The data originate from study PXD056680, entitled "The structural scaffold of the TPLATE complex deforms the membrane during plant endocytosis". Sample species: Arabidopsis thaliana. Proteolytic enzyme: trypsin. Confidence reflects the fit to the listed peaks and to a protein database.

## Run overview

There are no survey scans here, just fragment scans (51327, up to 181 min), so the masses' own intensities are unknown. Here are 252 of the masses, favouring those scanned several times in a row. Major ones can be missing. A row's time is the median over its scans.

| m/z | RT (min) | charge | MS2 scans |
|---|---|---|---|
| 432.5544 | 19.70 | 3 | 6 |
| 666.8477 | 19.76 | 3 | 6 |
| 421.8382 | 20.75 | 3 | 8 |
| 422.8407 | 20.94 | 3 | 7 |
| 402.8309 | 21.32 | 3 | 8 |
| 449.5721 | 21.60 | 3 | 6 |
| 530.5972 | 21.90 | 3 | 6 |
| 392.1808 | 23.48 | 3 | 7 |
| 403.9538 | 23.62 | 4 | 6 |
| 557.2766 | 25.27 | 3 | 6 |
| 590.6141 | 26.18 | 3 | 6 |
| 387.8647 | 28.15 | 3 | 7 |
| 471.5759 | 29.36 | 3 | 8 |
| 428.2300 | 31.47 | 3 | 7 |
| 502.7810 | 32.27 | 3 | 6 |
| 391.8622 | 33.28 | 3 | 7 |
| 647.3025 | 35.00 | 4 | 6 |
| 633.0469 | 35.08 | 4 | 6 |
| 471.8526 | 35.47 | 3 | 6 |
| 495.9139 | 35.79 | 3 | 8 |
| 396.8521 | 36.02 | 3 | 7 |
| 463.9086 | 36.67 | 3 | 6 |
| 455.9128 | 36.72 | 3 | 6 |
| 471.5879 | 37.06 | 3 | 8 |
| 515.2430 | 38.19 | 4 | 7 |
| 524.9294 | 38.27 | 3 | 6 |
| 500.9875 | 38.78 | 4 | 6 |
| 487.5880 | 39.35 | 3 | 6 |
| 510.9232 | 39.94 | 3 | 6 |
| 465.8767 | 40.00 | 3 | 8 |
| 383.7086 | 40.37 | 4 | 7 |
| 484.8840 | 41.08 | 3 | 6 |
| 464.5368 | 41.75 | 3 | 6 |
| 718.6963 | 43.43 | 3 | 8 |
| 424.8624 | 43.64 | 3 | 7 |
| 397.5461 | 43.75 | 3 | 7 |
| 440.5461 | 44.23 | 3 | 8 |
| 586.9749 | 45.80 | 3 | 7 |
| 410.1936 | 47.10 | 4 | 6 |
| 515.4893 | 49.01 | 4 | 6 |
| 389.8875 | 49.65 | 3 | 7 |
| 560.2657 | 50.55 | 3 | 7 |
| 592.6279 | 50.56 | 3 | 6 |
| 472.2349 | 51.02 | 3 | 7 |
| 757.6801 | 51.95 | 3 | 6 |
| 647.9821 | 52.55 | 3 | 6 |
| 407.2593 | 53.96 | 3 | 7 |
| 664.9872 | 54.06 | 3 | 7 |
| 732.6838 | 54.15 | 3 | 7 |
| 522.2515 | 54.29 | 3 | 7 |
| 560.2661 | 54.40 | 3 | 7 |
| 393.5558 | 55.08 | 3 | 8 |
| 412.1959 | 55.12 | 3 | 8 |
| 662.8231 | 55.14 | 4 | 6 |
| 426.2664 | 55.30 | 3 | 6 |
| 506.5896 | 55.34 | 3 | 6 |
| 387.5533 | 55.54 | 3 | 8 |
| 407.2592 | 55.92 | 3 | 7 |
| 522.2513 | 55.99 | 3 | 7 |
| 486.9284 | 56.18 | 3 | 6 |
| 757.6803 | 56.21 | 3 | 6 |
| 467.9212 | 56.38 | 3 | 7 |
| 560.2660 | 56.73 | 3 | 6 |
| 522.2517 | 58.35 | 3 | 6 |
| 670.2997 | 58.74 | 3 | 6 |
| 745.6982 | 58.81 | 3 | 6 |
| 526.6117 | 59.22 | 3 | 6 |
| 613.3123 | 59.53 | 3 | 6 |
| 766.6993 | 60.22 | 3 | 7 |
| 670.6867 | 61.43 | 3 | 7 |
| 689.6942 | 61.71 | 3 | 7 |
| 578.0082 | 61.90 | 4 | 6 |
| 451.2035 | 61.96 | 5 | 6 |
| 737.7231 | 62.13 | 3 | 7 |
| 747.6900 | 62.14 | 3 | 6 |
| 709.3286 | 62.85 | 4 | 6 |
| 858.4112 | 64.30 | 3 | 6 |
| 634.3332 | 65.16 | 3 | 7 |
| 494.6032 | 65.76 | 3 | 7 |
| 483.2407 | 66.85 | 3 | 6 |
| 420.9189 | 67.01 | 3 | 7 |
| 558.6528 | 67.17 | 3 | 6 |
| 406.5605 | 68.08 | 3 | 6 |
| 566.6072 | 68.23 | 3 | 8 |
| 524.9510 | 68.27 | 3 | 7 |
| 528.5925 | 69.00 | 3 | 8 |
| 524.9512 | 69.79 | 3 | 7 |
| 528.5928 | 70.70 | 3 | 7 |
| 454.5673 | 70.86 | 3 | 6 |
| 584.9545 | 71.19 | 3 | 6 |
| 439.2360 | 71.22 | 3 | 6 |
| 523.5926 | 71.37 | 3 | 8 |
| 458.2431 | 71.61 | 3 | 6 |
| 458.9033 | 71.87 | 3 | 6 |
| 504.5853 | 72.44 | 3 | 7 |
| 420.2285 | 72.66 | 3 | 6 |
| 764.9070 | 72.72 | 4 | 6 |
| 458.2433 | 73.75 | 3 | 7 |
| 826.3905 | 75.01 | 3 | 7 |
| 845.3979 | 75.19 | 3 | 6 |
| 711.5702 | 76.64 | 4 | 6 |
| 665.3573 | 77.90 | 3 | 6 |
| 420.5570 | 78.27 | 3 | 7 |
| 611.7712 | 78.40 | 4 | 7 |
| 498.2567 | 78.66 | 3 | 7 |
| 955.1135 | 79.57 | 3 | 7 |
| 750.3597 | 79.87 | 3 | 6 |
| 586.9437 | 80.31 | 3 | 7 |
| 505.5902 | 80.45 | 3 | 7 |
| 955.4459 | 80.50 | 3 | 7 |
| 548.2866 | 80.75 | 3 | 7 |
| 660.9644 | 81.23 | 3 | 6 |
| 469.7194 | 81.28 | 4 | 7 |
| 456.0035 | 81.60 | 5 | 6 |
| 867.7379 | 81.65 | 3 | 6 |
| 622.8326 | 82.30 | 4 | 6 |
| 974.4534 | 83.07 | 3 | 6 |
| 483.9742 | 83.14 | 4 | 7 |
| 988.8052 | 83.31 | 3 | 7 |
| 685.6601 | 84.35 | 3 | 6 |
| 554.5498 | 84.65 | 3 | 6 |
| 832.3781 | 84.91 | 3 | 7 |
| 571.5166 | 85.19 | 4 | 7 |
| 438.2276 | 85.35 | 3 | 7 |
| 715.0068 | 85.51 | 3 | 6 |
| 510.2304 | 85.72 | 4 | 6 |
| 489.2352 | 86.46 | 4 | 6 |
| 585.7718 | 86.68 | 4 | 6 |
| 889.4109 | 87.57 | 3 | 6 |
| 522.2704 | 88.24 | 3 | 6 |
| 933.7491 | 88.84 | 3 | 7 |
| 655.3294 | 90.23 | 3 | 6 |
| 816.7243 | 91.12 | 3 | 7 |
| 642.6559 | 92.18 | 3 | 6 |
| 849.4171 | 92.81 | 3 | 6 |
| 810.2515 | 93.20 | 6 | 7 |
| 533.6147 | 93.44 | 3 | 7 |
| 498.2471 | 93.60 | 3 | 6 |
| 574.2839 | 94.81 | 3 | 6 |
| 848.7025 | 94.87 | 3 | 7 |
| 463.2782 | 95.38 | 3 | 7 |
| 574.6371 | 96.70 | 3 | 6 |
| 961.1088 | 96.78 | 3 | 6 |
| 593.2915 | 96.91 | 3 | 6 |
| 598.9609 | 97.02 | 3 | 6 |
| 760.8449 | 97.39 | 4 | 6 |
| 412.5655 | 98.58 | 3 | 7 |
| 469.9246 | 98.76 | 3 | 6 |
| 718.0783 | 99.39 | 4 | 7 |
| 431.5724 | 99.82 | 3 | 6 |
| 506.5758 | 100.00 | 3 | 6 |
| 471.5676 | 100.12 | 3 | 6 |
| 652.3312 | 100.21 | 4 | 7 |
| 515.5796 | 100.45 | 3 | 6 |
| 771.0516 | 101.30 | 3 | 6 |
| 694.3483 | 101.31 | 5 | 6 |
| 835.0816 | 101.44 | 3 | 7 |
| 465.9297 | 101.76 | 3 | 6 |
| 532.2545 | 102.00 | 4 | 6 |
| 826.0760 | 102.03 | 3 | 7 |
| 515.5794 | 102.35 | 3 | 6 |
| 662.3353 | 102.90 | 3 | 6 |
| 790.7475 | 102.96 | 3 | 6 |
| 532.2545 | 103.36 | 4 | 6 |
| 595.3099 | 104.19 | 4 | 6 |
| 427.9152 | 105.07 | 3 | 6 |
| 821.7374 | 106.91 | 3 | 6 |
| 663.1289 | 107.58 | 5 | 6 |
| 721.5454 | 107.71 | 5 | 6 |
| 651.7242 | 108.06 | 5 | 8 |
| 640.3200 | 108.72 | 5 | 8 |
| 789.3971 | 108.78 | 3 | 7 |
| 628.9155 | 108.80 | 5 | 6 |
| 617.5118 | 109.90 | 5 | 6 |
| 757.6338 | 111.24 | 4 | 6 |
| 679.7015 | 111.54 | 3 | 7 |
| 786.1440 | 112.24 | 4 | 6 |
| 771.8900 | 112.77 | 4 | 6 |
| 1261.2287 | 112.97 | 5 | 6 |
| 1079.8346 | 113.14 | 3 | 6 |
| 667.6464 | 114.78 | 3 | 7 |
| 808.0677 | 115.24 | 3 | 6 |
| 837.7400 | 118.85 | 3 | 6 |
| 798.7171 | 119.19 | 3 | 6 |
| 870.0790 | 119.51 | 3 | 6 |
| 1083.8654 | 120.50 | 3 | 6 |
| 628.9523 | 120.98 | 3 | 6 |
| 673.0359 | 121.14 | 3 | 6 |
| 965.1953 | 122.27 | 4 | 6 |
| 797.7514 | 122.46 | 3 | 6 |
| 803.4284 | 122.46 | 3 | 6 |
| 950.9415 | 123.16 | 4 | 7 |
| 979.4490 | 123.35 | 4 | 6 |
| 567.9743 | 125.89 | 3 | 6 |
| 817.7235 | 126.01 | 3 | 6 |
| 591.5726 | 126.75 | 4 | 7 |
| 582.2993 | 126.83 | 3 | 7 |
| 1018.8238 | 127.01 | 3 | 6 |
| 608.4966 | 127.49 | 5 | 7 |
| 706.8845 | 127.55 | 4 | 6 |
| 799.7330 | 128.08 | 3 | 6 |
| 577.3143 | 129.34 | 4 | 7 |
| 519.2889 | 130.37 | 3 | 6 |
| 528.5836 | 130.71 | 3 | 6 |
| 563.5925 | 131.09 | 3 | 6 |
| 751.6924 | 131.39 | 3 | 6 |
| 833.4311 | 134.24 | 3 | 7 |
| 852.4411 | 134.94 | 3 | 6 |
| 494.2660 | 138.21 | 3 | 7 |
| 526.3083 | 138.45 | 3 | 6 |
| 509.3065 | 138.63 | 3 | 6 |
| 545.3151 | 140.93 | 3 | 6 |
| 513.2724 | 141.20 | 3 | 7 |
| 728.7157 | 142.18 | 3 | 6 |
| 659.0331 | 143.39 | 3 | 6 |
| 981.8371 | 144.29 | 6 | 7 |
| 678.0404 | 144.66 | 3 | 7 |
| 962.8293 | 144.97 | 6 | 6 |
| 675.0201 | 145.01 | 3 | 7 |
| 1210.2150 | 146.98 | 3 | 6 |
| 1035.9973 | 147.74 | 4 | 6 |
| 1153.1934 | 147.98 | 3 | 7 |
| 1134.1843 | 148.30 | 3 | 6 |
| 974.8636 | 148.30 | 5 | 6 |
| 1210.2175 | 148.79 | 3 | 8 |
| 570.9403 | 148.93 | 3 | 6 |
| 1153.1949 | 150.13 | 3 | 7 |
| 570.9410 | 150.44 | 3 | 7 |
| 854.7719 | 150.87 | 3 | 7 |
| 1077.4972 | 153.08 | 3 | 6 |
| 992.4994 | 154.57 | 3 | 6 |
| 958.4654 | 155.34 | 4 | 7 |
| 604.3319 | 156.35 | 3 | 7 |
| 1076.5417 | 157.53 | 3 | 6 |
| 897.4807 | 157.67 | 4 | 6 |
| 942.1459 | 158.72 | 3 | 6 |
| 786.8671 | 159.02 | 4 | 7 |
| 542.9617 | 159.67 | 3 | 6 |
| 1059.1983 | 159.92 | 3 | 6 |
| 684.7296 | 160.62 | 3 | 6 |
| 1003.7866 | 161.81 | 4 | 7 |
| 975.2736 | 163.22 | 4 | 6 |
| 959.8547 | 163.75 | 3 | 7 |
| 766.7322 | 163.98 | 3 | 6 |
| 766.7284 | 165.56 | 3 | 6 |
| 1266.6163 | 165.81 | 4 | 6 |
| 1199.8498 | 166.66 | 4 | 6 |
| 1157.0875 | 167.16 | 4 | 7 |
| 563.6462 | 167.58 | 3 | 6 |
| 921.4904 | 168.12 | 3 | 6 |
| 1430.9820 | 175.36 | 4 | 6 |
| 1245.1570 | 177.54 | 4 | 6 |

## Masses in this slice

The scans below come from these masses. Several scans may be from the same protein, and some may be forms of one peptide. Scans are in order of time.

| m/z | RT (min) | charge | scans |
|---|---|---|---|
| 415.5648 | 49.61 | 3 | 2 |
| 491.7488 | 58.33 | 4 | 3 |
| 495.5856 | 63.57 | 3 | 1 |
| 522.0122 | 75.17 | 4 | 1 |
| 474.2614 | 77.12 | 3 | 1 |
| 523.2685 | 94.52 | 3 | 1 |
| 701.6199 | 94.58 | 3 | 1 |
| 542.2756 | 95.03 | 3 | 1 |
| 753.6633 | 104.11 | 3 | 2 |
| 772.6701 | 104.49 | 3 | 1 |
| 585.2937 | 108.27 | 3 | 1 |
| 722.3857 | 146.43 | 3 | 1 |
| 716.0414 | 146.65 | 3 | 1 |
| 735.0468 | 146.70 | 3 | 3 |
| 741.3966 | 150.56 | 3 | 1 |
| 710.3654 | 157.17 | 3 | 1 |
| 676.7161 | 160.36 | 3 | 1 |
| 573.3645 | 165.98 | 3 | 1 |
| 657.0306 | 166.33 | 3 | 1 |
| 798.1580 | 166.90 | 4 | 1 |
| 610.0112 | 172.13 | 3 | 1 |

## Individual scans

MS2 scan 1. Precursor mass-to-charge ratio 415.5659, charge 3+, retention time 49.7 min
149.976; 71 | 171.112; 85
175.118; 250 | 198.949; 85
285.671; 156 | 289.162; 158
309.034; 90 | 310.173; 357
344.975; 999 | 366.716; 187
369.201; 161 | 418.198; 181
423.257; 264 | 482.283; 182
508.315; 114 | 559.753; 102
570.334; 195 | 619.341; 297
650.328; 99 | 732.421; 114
Matches:
- DNGLLLHIH[+57.0215]R	90%
From: Ribulose bisphosphate carboxylase large chain (rbcL, O03042)
Peaks accounted for:
171.11	int(GL)
175.12	y1
310.17	y4 2+
366.72	y5 2+
369.20	y2
423.26	y6 2+
482.28	y3
508.32	y8 2+
619.34	y4
732.42	y5

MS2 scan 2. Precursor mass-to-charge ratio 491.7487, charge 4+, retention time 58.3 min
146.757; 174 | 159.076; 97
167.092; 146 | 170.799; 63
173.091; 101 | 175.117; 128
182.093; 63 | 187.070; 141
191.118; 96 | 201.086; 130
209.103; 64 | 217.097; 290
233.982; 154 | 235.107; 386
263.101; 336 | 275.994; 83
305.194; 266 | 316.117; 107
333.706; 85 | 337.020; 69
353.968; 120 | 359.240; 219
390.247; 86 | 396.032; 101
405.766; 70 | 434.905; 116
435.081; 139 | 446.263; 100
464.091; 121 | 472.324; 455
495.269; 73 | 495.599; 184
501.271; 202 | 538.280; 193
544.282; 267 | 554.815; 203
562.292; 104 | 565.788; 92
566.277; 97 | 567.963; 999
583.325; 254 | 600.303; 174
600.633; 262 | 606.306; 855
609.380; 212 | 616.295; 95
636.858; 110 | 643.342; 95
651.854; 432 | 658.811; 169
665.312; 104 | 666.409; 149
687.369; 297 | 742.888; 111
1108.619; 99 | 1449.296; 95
Matches:
- FDAEQAHGANSGIH[+57.0215]IALR	45%
- FDAEQAH[+57.0215]GANSGIHIALR	25%
These differ only in where the modification sits.
From: L-ascorbate peroxidase 1, cytosolic (APX1, Q05431), if the peptide is right
Fragments explained for the first candidate:
159.08	int(DA-CO)
173.09	int(AE-CO)
175.12	y1
187.07	int(DA)
201.09	int(AE)
209.10	int(AH)
235.11	a2
263.10	b2
333.71	y5 2+
359.24	y3
390.25	y6 2+
434.91	y12 3+
472.32	y4
501.27	y14 3+
544.28	y15 3+
554.82	y10 2+
567.96	y16 3+
583.33	y11 2+
606.31	y17 3+
643.34	y12-NH3 2+
651.85	y12 2+
666.41	y5
687.37	y13 2+
742.89	y14-NH3 2+
1108.62	y10

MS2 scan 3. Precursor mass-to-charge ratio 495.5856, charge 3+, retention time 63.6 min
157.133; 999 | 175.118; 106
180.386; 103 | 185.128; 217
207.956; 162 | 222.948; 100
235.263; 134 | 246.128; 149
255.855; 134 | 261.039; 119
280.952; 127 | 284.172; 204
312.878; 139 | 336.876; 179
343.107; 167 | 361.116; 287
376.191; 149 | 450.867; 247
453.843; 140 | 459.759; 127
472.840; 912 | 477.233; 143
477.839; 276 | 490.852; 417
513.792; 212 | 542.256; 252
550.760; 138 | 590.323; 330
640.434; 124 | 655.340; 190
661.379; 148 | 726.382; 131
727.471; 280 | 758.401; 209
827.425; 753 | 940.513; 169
Matches:
- AIEAC[+57.0215]ITAIEEHK	99%
From: Eukaryotic translation initiation factor 2 subunit alpha (EIF2A, Q9FE78)
Peaks accounted for:
157.13	a2
185.13	b2
284.17	y2
343.11	int(EAC[+57.0215]-H2O)
361.12	int(EAC[+57.0215])
542.26	y4
655.34	y5
726.38	y6
827.43	y7
940.51	y8

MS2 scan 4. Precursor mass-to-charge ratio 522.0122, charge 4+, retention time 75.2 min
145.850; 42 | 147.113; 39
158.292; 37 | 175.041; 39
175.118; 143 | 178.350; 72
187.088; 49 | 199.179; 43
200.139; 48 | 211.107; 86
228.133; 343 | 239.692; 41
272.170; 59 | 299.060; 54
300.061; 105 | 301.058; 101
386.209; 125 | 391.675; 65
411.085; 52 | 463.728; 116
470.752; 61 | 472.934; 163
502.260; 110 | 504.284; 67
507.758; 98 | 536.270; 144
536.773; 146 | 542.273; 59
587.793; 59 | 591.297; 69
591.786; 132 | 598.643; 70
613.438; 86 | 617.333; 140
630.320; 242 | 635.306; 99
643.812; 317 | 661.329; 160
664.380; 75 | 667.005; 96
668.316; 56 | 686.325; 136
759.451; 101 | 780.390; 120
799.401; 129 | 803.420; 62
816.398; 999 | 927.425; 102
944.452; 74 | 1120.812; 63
Matches:
- SGFHLSGLSQGPHYGGNLTR	90%
From: Protein PAT1 homolog 1 (PAT1H1, F4J077)
Peaks accounted for:
175.12	y1
507.76	b10 2+
536.27	b11 2+
536.77	b11 2+ M+1
542.27	b5
591.30	y11-H2O 2+
591.79	y11-NH3 2+
598.64	y17 3+
617.33	y6
635.31	y12-NH3 2+
643.81	y12 2+
668.32	b7-H2O
686.33	b7
780.39	y7
799.40	b8

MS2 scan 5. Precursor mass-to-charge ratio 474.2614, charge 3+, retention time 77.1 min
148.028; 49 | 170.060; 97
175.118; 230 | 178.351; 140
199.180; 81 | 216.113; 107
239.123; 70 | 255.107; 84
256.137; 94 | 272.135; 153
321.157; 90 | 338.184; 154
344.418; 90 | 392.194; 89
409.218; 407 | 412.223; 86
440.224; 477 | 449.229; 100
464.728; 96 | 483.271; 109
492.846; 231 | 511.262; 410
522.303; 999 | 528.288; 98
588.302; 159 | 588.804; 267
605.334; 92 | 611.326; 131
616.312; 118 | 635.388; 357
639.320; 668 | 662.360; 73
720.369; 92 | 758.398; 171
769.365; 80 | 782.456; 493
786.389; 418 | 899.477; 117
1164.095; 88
Matches:
- RDPAAQFIIAYR	99%
From: C-terminal binding protein AN (AN, O23702)
Peaks accounted for:
175.12	y1
255.11	b2-NH3
256.14	b5 2+
272.14	b2
321.16	y2-NH3
338.18	y2
392.19	y3-NH3
409.22	y3
440.22	b4
511.26	b5
522.30	y4
611.33	a6
635.39	y5
639.32	b6
758.40	a7
769.37	b7-NH3
782.46	y6
786.39	b7
899.48	b8

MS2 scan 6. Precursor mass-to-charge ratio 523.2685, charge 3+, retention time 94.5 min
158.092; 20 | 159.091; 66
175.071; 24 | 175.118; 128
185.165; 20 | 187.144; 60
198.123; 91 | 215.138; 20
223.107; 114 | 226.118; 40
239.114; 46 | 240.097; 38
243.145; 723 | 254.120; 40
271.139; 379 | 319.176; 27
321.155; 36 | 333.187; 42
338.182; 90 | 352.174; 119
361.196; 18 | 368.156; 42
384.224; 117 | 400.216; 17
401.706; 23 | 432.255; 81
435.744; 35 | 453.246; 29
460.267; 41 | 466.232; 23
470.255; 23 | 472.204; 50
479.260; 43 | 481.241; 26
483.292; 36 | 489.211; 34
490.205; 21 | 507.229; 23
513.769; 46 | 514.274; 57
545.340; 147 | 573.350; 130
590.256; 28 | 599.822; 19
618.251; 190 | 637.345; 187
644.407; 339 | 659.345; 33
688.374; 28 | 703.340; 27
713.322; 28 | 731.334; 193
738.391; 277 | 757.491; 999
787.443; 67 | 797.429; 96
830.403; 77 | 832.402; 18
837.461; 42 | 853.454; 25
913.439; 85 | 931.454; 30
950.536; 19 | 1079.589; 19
Matches:
- SYTHEIVTLWYR	99%
From: Cyclin-dependent kinase B1-1 (CDKB1-1, P25859)
Peaks accounted for:
158.09	y1-NH3
159.09	imm W
175.12	y1
223.11	a2
254.12	y3-NH3 2+
319.18	y4 2+
321.16	y2-NH3
338.18	y2
368.16	int(THE)
466.23	b8 2+
479.26	int(HEIV)
481.24	int(THEI)
489.21	b4
507.23	y3-NH3
513.77	b9-H2O 2+
514.27	b9-H2O 2+ M+1
590.26	a5
599.82	y9-H2O 2+
618.25	b5
637.35	y4
659.35	y10 2+
703.34	a6
713.32	b6-H2O
731.33	b6
738.39	y5
830.40	b7
837.46	y6
913.44	b8-H2O
931.45	b8
950.54	y7
1079.59	y8

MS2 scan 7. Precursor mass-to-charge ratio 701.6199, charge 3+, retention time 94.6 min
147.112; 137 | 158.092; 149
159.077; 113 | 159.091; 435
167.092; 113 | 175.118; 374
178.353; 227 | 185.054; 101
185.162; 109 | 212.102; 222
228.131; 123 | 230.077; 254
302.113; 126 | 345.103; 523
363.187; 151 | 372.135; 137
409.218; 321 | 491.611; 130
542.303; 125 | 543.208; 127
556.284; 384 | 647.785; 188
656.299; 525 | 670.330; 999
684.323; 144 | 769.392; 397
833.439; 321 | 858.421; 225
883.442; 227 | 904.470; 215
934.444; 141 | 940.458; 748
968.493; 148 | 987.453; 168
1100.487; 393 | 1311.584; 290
Matches:
- DNDWTC[+57.0215]PNC[+57.0215]GNVNFSFR	99%
From: RanBP2-type zinc finger protein At1g67325 (At1g67325, Q8GZ43)
Peaks accounted for:
158.09	y1-NH3
159.09	imm W
175.12	y1
212.10	int(PN)
230.08	b2
302.11	int(DW)
345.10	b3
372.14	int(C[+57.0215]PN)
409.22	y3
556.28	y4
647.79	y11-NH3 2+
656.30	y11 2+
670.33	y5
769.39	y6
883.44	y7
940.46	y8
1100.49	y9
1311.58	y11

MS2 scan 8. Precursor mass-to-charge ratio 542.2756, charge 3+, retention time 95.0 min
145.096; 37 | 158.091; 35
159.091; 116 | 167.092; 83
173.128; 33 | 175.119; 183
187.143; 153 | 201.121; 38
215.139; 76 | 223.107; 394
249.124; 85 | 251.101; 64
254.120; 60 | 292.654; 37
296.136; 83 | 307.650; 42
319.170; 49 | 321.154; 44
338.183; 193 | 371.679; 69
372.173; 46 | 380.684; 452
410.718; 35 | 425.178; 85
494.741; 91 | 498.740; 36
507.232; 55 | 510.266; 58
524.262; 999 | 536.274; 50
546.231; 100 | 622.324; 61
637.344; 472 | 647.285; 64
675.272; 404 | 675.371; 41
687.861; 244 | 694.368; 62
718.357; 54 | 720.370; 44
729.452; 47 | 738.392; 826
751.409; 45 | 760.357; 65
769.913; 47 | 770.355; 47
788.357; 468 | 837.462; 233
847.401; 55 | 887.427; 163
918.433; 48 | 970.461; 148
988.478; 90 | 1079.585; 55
Compared with scan 6, this peptide measures about 57.02 Da heavier. The peaks in common include scan 6's y1, y2, y4, y5, y6 and y8. Moved by the same mass: that scan's b4 to 546.23, b5 to 675.27, b6 to 788.36, b7 to 887.43, b8 to 988.48.
Matches:
- SYTH[+57.0215]EIVTLWYR	75%
From: Cyclin-dependent kinase B1-1 (CDKB1-1, P25859), if the peptide is right
Peaks accounted for:
158.09	y1-NH3
159.09	imm W
175.12	y1
187.14	int(TL-CO)
215.14	int(TL)
223.11	a2
251.10	b2
254.12	y3-NH3 2+
296.14	int(TH[+57.0215])
321.15	y2-NH3
338.18	y2
410.72	y6-NH3 2+
425.18	int(TH[+57.0215]E)
494.74	b8 2+
507.23	y3-NH3
524.26	y3
536.27	parent-H2O 3+
546.23	b4
637.34	y4
675.27	b5
687.86	y10 2+
738.39	y5
760.36	a6
788.36	b6
837.46	y6
887.43	b7
970.46	b8-H2O
988.48	b8
1079.59	y8

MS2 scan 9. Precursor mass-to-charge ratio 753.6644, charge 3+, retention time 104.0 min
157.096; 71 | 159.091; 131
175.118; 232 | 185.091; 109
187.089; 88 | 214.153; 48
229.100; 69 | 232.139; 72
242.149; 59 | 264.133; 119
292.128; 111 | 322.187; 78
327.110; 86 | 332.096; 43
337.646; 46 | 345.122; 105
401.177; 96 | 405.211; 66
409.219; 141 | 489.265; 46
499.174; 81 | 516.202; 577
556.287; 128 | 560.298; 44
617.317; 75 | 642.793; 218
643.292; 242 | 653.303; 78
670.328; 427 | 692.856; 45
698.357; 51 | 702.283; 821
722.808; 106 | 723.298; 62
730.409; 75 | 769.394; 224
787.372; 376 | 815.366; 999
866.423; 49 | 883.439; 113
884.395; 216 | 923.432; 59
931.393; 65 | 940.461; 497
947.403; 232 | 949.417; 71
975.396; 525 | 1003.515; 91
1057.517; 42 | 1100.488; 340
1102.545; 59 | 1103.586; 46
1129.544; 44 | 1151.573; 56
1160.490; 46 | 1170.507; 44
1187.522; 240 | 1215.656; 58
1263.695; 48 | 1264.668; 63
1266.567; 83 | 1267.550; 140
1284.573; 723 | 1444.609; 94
Matches:
- REDDWIC[+57.0215]PSC[+57.0215]GNVNFSFR	99%
From: RanBP2-type zinc finger protein At1g67325 (At1g67325, Q8GZ43)
Peaks accounted for:
157.10	int(PS-CO)
159.09	imm W
175.12	y1
185.09	int(PS)
322.19	y2
327.11	int(C[+57.0215]PS-H2O)
345.12	int(C[+57.0215]PS)
401.18	b3
409.22	y3
499.17	b4-NH3
516.20	b4
556.29	y4
642.79	y11 2+
643.29	y11 2+ M+1
653.30	y5-NH3
670.33	y5
702.28	b5
722.81	y12 2+
769.39	y6
787.37	a6
815.37	b6
883.44	y7
923.43	y8-NH3
940.46	y8
947.40	a7
975.40	b7
1100.49	y9
1170.51	y10-NH3
1187.52	y10
1266.57	y11-H2O
1267.55	y11-NH3
1284.57	y11
1444.61	y12

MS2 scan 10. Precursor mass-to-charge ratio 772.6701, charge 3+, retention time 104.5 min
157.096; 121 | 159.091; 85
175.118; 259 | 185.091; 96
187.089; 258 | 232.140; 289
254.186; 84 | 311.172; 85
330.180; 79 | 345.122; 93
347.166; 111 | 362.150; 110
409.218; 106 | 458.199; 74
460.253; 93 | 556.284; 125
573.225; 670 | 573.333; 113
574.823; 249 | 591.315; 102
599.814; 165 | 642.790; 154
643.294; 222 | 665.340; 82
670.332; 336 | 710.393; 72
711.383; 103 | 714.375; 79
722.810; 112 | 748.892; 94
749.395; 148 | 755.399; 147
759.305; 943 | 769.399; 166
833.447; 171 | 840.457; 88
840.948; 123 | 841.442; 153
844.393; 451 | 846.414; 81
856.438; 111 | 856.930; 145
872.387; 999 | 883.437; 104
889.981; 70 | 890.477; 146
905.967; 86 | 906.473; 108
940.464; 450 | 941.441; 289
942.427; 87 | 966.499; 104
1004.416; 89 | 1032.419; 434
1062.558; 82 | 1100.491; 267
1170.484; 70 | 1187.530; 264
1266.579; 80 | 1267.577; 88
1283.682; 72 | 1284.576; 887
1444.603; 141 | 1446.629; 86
Relative to scan 9, the neutral mass is about 57.02 Da heavier. Shared peaks include that scan's y7, y8, y9, y10, y11, y11 2+, y12 and y12 2+. Shifted by that mass: scan 9's b3 to 458.20, b4 to 573.23, b5 to 759.31, b6 to 872.39, b7 to 1032.42.
Matches:
- [+57.0215]-REDDWIC[+57.0215]PSC[+57.0215]GNVNFSFR	65%
- RE[+57.0215]DDWIC[+57.0215]PSC[+57.0215]GNVNFSFR	5%
These differ only in where the modification sits.
From: RanBP2-type zinc finger protein At1g67325 (At1g67325, Q8GZ43), if the peptide is right
Fragments explained for the first candidate:
157.10	int(PS-CO)
159.09	imm W
175.12	y1
185.09	int(PS)
345.12	int(C[+57.0215]PS)
409.22	y3
458.20	b3
556.28	y4
573.23	b4
642.79	y11 2+
643.29	y11 2+ M+1
670.33	y5
722.81	y12 2+
759.31	b5
769.40	y6
844.39	a6
872.39	b6
883.44	y7
940.46	y8
1004.42	a7
1032.42	b7
1100.49	y9
1170.48	y10-NH3
1187.53	y10
1266.58	y11-H2O
1267.58	y11-H2O M+1
1284.58	y11
1444.60	y12

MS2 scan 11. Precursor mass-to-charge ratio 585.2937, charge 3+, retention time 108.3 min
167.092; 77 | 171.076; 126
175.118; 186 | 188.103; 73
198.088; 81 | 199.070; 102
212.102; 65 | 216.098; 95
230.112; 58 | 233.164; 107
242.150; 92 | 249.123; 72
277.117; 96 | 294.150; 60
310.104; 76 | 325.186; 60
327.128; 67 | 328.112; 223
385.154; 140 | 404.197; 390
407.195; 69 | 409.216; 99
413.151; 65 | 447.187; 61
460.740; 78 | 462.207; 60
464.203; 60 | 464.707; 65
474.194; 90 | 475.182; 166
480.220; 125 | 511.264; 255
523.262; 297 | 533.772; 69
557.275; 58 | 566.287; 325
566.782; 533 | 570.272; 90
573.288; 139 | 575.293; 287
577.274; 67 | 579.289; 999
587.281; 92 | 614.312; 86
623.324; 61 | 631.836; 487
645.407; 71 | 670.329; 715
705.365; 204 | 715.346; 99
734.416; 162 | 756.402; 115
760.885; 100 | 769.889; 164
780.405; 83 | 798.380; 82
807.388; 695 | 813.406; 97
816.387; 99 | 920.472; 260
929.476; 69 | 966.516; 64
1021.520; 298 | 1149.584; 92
Matches:
- QSEFLQTLHFNSFR	99%
From: ATP sulfurylase 4, chloroplastic (APS4, Q9S7D8)
Peaks accounted for:
175.12	y1
188.10	a2
198.09	b2-H2O
199.07	b2-NH3
212.10	int(QT-H2O)
216.10	b2
230.11	int(QT)
242.15	int(LQ)
249.12	int(EF-CO)
277.12	int(EF)
327.13	b3-H2O
328.11	b3-NH3
404.20	y6 2+
409.22	y3
460.74	y7 2+
474.19	b4-H2O
475.18	b4-NH3
511.26	y8 2+
523.26	y4
533.77	b9-H2O 2+
566.29	y9-H2O 2+
566.78	y9-NH3 2+
575.29	y9 2+
579.29	parent-H2O 3+
587.28	b5-H2O
623.32	y10-NH3 2+
631.84	y10 2+
670.33	y5
705.37	y11 2+
715.35	b6-H2O
760.89	y12-H2O 2+
769.89	y12 2+
807.39	y6
813.41	y13 2+
816.39	b7-H2O
920.47	y7
929.48	b8-H2O
1021.52	y8
1149.58	y9

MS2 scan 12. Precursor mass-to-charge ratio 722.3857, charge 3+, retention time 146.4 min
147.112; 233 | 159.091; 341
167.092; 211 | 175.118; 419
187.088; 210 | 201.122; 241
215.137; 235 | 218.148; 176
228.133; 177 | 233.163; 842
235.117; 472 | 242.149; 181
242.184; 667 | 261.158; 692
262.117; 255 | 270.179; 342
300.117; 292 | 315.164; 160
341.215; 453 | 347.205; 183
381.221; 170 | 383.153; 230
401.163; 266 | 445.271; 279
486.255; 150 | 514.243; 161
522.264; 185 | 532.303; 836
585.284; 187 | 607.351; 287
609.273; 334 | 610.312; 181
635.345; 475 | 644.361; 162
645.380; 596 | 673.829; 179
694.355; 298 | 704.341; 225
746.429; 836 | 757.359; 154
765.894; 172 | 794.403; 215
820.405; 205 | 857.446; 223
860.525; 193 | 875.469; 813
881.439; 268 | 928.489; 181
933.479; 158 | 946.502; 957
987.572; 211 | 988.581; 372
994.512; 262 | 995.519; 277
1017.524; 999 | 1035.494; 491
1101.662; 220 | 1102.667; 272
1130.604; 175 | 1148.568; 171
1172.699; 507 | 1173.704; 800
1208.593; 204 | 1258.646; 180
Matches:
- FLFGGLPSDTLAAETISNLAK	99%
From: Protein PAT1 homolog 1 (PAT1H1, F4J077)
Peaks accounted for:
147.11	y1
201.12	y2-NH3
215.14	int(TL)
218.15	y2
228.13	int(NL)
233.16	a2
261.16	b2
262.12	int(FGG)
300.12	int(PSD)
315.16	int(ISN)
401.16	int(PSDT)
445.27	y4
514.24	int(PSDTL)
522.26	b5
532.30	y5
585.28	int(PSDTLA)
607.35	a6
635.35	b6
645.38	y6
746.43	y7
765.89	y15 2+
875.47	y8
928.49	y9-H2O
946.50	y9
1035.49	b10
1148.57	b11

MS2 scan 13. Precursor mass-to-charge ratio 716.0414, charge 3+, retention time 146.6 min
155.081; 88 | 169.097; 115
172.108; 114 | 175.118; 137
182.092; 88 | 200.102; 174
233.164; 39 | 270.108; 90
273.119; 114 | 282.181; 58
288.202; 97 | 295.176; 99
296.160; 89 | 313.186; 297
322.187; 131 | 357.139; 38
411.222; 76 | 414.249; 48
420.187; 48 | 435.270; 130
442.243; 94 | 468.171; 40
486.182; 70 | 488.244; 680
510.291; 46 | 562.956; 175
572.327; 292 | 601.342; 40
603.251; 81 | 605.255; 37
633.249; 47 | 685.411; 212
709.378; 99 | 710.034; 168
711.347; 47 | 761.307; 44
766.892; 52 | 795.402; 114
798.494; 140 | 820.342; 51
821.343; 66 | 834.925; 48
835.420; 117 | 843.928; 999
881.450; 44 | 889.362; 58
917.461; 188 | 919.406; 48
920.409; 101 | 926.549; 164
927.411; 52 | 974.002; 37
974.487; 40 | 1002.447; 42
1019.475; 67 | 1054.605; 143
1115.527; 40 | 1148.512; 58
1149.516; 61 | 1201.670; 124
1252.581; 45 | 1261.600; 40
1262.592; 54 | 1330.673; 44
Matches:
- QALFPGDSEFQQLLHIFR	99%
From: Cyclin-dependent kinase B1-1 (CDKB1-1, P25859) (or a close relative)
Peaks accounted for:
155.08	int(PG)
172.11	a2
175.12	y1
182.09	b2-H2O
200.10	b2
270.11	int(PGD)
295.18	b3-H2O
296.16	b3-NH3
313.19	b3
322.19	y2
357.14	int(PGDS)
435.27	y3
442.24	b4-H2O
486.18	int(PGDSE)
572.33	y4
601.34	y9 2+
633.25	int(PGDSEF)
685.41	y5
709.38	y11 2+
710.03	parent-H2O 3+
711.35	b7-H2O
766.89	y12 2+
795.40	y13 2+
798.49	y6
834.93	y14-H2O 2+
835.42	y14-NH3 2+
843.93	y14 2+
917.46	y15 2+
926.55	y7
927.41	b9-H2O
974.00	y16 2+
1054.61	y8
1201.67	y9

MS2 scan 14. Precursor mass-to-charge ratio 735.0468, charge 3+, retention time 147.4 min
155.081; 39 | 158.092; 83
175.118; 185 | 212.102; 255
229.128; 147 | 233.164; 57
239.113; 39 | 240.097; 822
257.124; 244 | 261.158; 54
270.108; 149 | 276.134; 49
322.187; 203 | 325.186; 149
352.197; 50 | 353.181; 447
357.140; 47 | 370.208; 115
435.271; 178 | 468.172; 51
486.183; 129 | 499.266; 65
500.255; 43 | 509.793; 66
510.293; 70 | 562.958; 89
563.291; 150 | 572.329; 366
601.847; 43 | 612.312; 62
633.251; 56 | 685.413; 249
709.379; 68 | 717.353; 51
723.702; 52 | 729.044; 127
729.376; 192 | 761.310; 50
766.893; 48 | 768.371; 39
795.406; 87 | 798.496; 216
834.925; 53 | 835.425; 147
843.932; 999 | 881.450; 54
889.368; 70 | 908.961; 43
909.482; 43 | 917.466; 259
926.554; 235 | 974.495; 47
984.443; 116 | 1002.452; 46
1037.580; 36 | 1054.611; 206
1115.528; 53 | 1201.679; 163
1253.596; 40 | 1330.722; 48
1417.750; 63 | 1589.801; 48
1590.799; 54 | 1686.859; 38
Matches: no confident match

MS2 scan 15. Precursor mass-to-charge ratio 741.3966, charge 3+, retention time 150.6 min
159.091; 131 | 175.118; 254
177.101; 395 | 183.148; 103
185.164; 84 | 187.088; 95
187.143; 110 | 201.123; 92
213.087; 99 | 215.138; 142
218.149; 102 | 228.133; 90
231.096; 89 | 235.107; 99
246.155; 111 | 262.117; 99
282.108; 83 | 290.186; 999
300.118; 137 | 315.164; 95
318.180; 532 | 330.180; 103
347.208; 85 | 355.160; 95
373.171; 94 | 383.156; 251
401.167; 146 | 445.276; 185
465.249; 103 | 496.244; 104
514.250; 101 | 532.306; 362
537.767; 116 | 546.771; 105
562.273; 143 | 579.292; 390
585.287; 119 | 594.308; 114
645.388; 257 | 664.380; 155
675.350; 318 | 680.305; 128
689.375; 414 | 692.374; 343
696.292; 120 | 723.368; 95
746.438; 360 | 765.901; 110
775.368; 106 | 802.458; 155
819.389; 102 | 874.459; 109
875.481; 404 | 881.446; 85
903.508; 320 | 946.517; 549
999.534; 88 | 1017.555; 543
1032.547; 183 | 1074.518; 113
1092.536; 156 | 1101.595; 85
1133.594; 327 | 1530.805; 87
Compared with scan 12, this peptide measures about 57.03 Da heavier. The peaks in common include that scan's y2, y4, y5, y6, y7, y8, y9 and y15 2+. Shifted by that mass: that scan's b5 to 579.29, b6 to 692.37, b10 to 1092.54.
Matches:
- [+57.0215]-FLFGGLPSDTLAAETISNLAK	55%
From: Protein PAT1 homolog 1 (PAT1H1, F4J077), if the peptide is right
Peaks accounted for:
177.10	a1
187.14	int(TL-CO)
201.12	y2-NH3
213.09	int(ET-H2O)
215.14	int(TL)
218.15	y2
228.13	int(NL)
231.10	int(ET)
262.12	int(FGG)
282.11	int(PSD-H2O)
290.19	a2
300.12	int(PSD)
315.16	int(ISN)
318.18	b2
373.17	int(AAET)
401.17	int(PSDT)
445.28	y4
465.25	b3
514.25	int(PSDTL)
532.31	y5
579.29	b5
585.29	int(PSDTLA)
645.39	y6
664.38	a6
692.37	b6
746.44	y7
765.90	y15 2+
875.48	y8
946.52	y9
999.53	y10-H2O
1017.56	y10
1074.52	b10-H2O
1092.54	b10
1530.81	y15

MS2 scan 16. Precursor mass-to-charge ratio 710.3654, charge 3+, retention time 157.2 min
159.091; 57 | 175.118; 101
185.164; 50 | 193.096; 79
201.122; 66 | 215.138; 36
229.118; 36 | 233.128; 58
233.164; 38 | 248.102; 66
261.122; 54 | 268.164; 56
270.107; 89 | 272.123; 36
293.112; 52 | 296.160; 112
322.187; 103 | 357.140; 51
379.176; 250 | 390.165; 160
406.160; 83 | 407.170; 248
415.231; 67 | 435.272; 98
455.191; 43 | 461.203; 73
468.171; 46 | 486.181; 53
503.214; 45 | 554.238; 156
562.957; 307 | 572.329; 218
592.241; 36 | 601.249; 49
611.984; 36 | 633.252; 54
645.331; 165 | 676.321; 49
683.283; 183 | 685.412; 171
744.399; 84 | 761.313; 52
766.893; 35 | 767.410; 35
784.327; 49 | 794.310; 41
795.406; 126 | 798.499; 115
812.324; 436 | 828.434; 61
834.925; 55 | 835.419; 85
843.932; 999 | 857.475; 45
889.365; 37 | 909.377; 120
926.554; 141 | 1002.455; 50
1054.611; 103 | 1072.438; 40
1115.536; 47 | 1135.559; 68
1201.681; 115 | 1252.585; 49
Relative to scan 13, the neutral mass is about 17.03 Da lighter. The peaks in common include scan 13's y5, y6, y7, y8, y9, y12 2+, y13 2+ and y14 2+. Shifted by that mass: scan 13's b3 to 296.16.
Matches:
- [-17.0265]-QALFPGDSEFQQLLHIFR	99%
From: Cyclin-dependent kinase B1-1 (CDKB1-1, P25859) (or a close relative)
Peaks accounted for:
175.12	y1
268.16	a3
270.11	int(PGD)
296.16	b3
322.19	y2
357.14	int(PGDS)
415.23	int(LFPG)
435.27	y3
486.18	int(PGDSE)
572.33	y4
611.98	y15 3+
633.25	int(PGDSEF)
685.41	y5
766.89	y12 2+
795.41	y13 2+
798.50	y6
834.93	y14-H2O 2+
835.42	y14-NH3 2+
843.93	y14 2+
926.55	y7
1054.61	y8
1201.68	y9

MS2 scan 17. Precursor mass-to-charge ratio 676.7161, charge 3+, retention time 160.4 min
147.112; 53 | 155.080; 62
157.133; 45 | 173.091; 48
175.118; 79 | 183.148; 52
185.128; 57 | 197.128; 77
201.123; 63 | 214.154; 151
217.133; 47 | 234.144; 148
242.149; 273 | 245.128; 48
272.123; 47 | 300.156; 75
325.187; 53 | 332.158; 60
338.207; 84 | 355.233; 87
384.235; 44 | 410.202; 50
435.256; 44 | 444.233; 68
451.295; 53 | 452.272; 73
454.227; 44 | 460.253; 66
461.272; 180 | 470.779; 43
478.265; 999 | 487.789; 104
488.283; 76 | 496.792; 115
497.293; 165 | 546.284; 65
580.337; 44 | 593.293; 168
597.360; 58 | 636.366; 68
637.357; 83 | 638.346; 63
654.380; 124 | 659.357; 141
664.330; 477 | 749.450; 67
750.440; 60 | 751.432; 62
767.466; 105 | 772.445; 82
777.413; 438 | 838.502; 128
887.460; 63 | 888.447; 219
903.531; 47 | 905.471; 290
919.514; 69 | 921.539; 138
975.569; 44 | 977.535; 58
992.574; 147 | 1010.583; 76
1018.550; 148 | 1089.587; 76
Matches:
- QILLEGLATALQLADPFSK	99%
From: Protein PAT1 homolog 1 (PAT1H1, F4J077)
Peaks accounted for:
147.11	y1
155.08	int(AT-H2O)
157.13	int(LA-CO)
173.09	int(AT)
185.13	int(LA)
214.15	a2
217.13	int(PF-CO)
234.14	y2
242.15	b2
245.13	int(PF)
300.16	int(LEG)
332.16	int(PFS)
338.21	b3-NH3
355.23	b3
444.23	y8-H2O 2+
451.30	b4-NH3
460.25	y4-H2O
478.27	y4
580.34	b5-NH3
593.29	y5
597.36	b5
636.37	b6-H2O
637.36	b6-NH3
654.38	b6
664.33	y6
749.45	b7-H2O
750.44	b7-NH3
767.47	b7
777.41	y7
838.50	b8
887.46	y8-H2O
888.45	y8-NH3
905.47	y8
921.54	b9-H2O
992.57	b10-H2O
1010.58	b10
1018.55	y9
1089.59	y10

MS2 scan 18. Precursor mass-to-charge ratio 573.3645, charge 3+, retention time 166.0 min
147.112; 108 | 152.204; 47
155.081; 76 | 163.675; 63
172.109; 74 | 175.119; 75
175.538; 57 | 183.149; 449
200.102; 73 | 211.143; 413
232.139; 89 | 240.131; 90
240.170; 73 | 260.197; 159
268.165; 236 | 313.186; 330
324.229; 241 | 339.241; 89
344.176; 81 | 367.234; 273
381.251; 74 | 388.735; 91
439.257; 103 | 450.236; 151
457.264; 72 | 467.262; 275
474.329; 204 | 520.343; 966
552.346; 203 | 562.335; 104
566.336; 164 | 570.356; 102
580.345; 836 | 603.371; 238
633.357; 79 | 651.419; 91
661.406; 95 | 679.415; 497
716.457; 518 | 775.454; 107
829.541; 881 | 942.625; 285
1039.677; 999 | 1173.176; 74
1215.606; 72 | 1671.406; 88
Matches:
- QALPGLVPLLLETLLK	99%
From: Importin subunit beta-1 (KPNB1, Q9FJD4)
Peaks accounted for:
147.11	y1
155.08	int(PG)
172.11	a2
183.15	int(LP-CO)
200.10	b2
211.14	int(LP)
260.20	y2
268.17	int(LPG)
313.19	b3
324.23	int(PLL)
367.23	int(PGLV)
381.25	int(LPGL)
450.24	b5-NH3
457.26	int(LLET)
467.26	b5
474.33	y4
520.34	y9 2+
562.34	b6-H2O
580.35	b6
603.37	y5
651.42	a7
661.41	b7-H2O
679.42	b7
716.46	y6
829.54	y7
942.63	y8
1039.68	y9

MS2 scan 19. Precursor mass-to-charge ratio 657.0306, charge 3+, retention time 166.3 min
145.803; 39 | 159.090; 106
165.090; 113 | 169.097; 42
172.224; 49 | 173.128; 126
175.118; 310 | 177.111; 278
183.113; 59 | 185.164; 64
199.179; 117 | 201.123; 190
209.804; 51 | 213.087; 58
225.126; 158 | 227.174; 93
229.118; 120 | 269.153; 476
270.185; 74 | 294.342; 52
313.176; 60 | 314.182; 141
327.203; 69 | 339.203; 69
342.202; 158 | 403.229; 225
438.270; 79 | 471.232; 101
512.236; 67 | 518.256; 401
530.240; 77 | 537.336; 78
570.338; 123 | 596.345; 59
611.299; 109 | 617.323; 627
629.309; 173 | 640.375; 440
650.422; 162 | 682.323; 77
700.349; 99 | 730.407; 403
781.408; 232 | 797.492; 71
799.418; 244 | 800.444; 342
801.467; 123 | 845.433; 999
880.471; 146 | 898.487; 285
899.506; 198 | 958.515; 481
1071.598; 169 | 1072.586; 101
Matches:
- VTIEDALGVLIDIVDIDR	99%
From: Protein PAT1 homolog 1 (PAT1H1, F4J077)
Peaks accounted for:
173.13	a2
175.12	y1
183.11	b2-H2O
199.18	int(LI-CO)
201.12	b2
227.17	int(LI)
229.12	int(ID)
342.20	int(LID)
403.23	y3
518.26	y4
611.30	b6-H2O
617.32	y5
629.31	b6
730.41	y6
781.41	b8-H2O
799.42	b8
845.43	y7
880.47	b9-H2O
898.49	b9
958.52	y8
1071.60	y9

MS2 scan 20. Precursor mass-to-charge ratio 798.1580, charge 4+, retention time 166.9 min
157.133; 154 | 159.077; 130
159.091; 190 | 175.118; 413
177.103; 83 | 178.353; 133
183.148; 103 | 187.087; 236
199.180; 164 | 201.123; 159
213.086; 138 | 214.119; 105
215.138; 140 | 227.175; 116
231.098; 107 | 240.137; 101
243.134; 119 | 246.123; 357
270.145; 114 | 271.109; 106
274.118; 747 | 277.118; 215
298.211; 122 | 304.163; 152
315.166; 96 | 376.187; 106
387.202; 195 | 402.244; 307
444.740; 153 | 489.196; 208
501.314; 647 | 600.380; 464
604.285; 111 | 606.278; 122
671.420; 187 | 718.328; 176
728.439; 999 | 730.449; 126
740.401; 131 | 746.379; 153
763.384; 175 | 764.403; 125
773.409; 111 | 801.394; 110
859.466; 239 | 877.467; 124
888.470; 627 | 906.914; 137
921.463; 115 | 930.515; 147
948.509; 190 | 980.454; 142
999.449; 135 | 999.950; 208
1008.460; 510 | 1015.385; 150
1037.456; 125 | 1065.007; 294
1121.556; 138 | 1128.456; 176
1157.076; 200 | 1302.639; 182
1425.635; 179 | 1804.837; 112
Matches:
- SWLYTLLALIGEQFDHGDEIC[+57.0215]GAVVNIR	99%
From: Eukaryotic translation initiation factor 4E-1 (EIF4E1, O23252)
Peaks accounted for:
159.09	imm W
175.12	y1
199.18	int(LL-CO)
214.12	int(VN)
215.14	int(TL)
227.18	int(LL)
243.13	int(EI)
246.12	a2
274.12	b2
298.21	int(LLA)
387.20	b3
402.24	y3
444.74	y8 2+
501.31	y4
600.38	y5
671.42	y6
728.44	y7
746.38	b6-H2O
764.40	b6
859.47	b7-H2O
877.47	b7
888.47	y8
906.91	y16-NH3 2+
930.52	b8-H2O
948.51	b8
999.45	y18-H2O 2+
999.95	y18-NH3 2+
1008.46	y18 2+
1065.01	y19 2+
1121.56	y20 2+
1157.08	y21 2+
1302.64	y12

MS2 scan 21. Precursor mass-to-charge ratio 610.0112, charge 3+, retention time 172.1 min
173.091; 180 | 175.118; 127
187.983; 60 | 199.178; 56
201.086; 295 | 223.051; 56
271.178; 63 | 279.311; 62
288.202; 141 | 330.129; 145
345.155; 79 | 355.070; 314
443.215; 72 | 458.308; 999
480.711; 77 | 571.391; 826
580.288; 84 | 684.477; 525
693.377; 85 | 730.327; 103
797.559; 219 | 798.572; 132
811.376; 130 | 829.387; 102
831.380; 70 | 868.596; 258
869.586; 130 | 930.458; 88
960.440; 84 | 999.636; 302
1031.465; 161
Matches:
- AEEIADTVMALILGLLR	99%
From: C-terminal binding protein AN (AN, O23702)
Peaks accounted for:
173.09	a2
175.12	y1
201.09	b2
271.18	y2-NH3
288.20	y2
330.13	b3
443.22	b4
458.31	y4
571.39	y5
684.48	y6
730.33	b7
797.56	y7
811.38	b8-H2O
829.39	b8
868.60	y8
960.44	b9
999.64	y9
1031.47	b10

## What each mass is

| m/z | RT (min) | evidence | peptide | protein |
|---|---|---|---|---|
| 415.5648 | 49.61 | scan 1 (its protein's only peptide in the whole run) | DNGLLLHIH[+57.0215]R | rbcL (rests on one peptide) |
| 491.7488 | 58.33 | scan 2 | FDAEQAHGANSGIH[+57.0215]IALR (only a guess) | APX1, if the peptide is right |
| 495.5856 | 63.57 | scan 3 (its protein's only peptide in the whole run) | AIEAC[+57.0215]ITAIEEHK | EIF2A (rests on one peptide) |
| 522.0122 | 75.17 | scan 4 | SGFHLSGLSQGPHYGGNLTR | PAT1H1 |
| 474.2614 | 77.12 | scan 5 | RDPAAQFIIAYR | AN |
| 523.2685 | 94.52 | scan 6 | SYTHEIVTLWYR | CDKB1-1 |
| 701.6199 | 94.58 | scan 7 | DNDWTC[+57.0215]PNC[+57.0215]GNVNFSFR | At1g67325 |
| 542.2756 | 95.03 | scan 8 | SYTH[+57.0215]EIVTLWYR (uncertain) | CDKB1-1, if the peptide is right |
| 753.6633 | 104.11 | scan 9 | REDDWIC[+57.0215]PSC[+57.0215]GNVNFSFR | At1g67325 |
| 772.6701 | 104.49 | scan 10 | [+57.0215]-REDDWIC[+57.0215]PSC[+57.0215]GNVNFSFR (uncertain) | At1g67325, if the peptide is right |
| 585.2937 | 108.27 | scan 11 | QSEFLQTLHFNSFR | APS4 |
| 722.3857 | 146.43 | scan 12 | FLFGGLPSDTLAAETISNLAK | PAT1H1 |
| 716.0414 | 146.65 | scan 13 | QALFPGDSEFQQLLHIFR | CDKB1-1 (or a close relative) |
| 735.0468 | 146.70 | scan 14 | unassigned | - |
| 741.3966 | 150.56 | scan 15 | [+57.0215]-FLFGGLPSDTLAAETISNLAK (uncertain) | PAT1H1, if the peptide is right |
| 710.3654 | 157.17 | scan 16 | [-17.0265]-QALFPGDSEFQQLLHIFR | CDKB1-1 (or a close relative) |
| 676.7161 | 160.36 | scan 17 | QILLEGLATALQLADPFSK | PAT1H1 |
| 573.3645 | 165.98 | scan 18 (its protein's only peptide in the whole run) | QALPGLVPLLLETLLK | KPNB1 (rests on one peptide) |
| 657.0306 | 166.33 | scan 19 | VTIEDALGVLIDIVDIDR | PAT1H1 |
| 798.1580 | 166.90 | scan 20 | SWLYTLLALIGEQFDHGDEIC[+57.0215]GAVVNIR | EIF4E1 |
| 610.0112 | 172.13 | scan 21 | AEEIADTVMALILGLLR | AN |

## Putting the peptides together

- Scans 4, 12, 17 and 19: 4 peptides of Protein PAT1 homolog 1 (PAT1H1, F4J077). These scans cover residues 223-242, 491-508, 527-545 and 600-620 of its 782 residues. Scan 15 may belong here too.
- Scans 5 and 21: 2 peptides of C-terminal binding protein AN (AN, O23702). These scans cover residues 116-132 and 546-557 of its 636 residues.
- Scans 6, 13 and 16: 2 peptides of Cyclin-dependent kinase B1-1 (CDKB1-1, P25859). These scans cover residues 174-185 and 216-233 of its 309 residues. 1 of the peptides could also come from a close relative. Scan 8 may belong here too.
- Scans 7 and 9: 2 peptides of RanBP2-type zinc finger protein At1g67325 (At1g67325, Q8GZ43). These scans cover residues 22-39 and 195-211 of its 288 residues. Scan 10 may belong here too.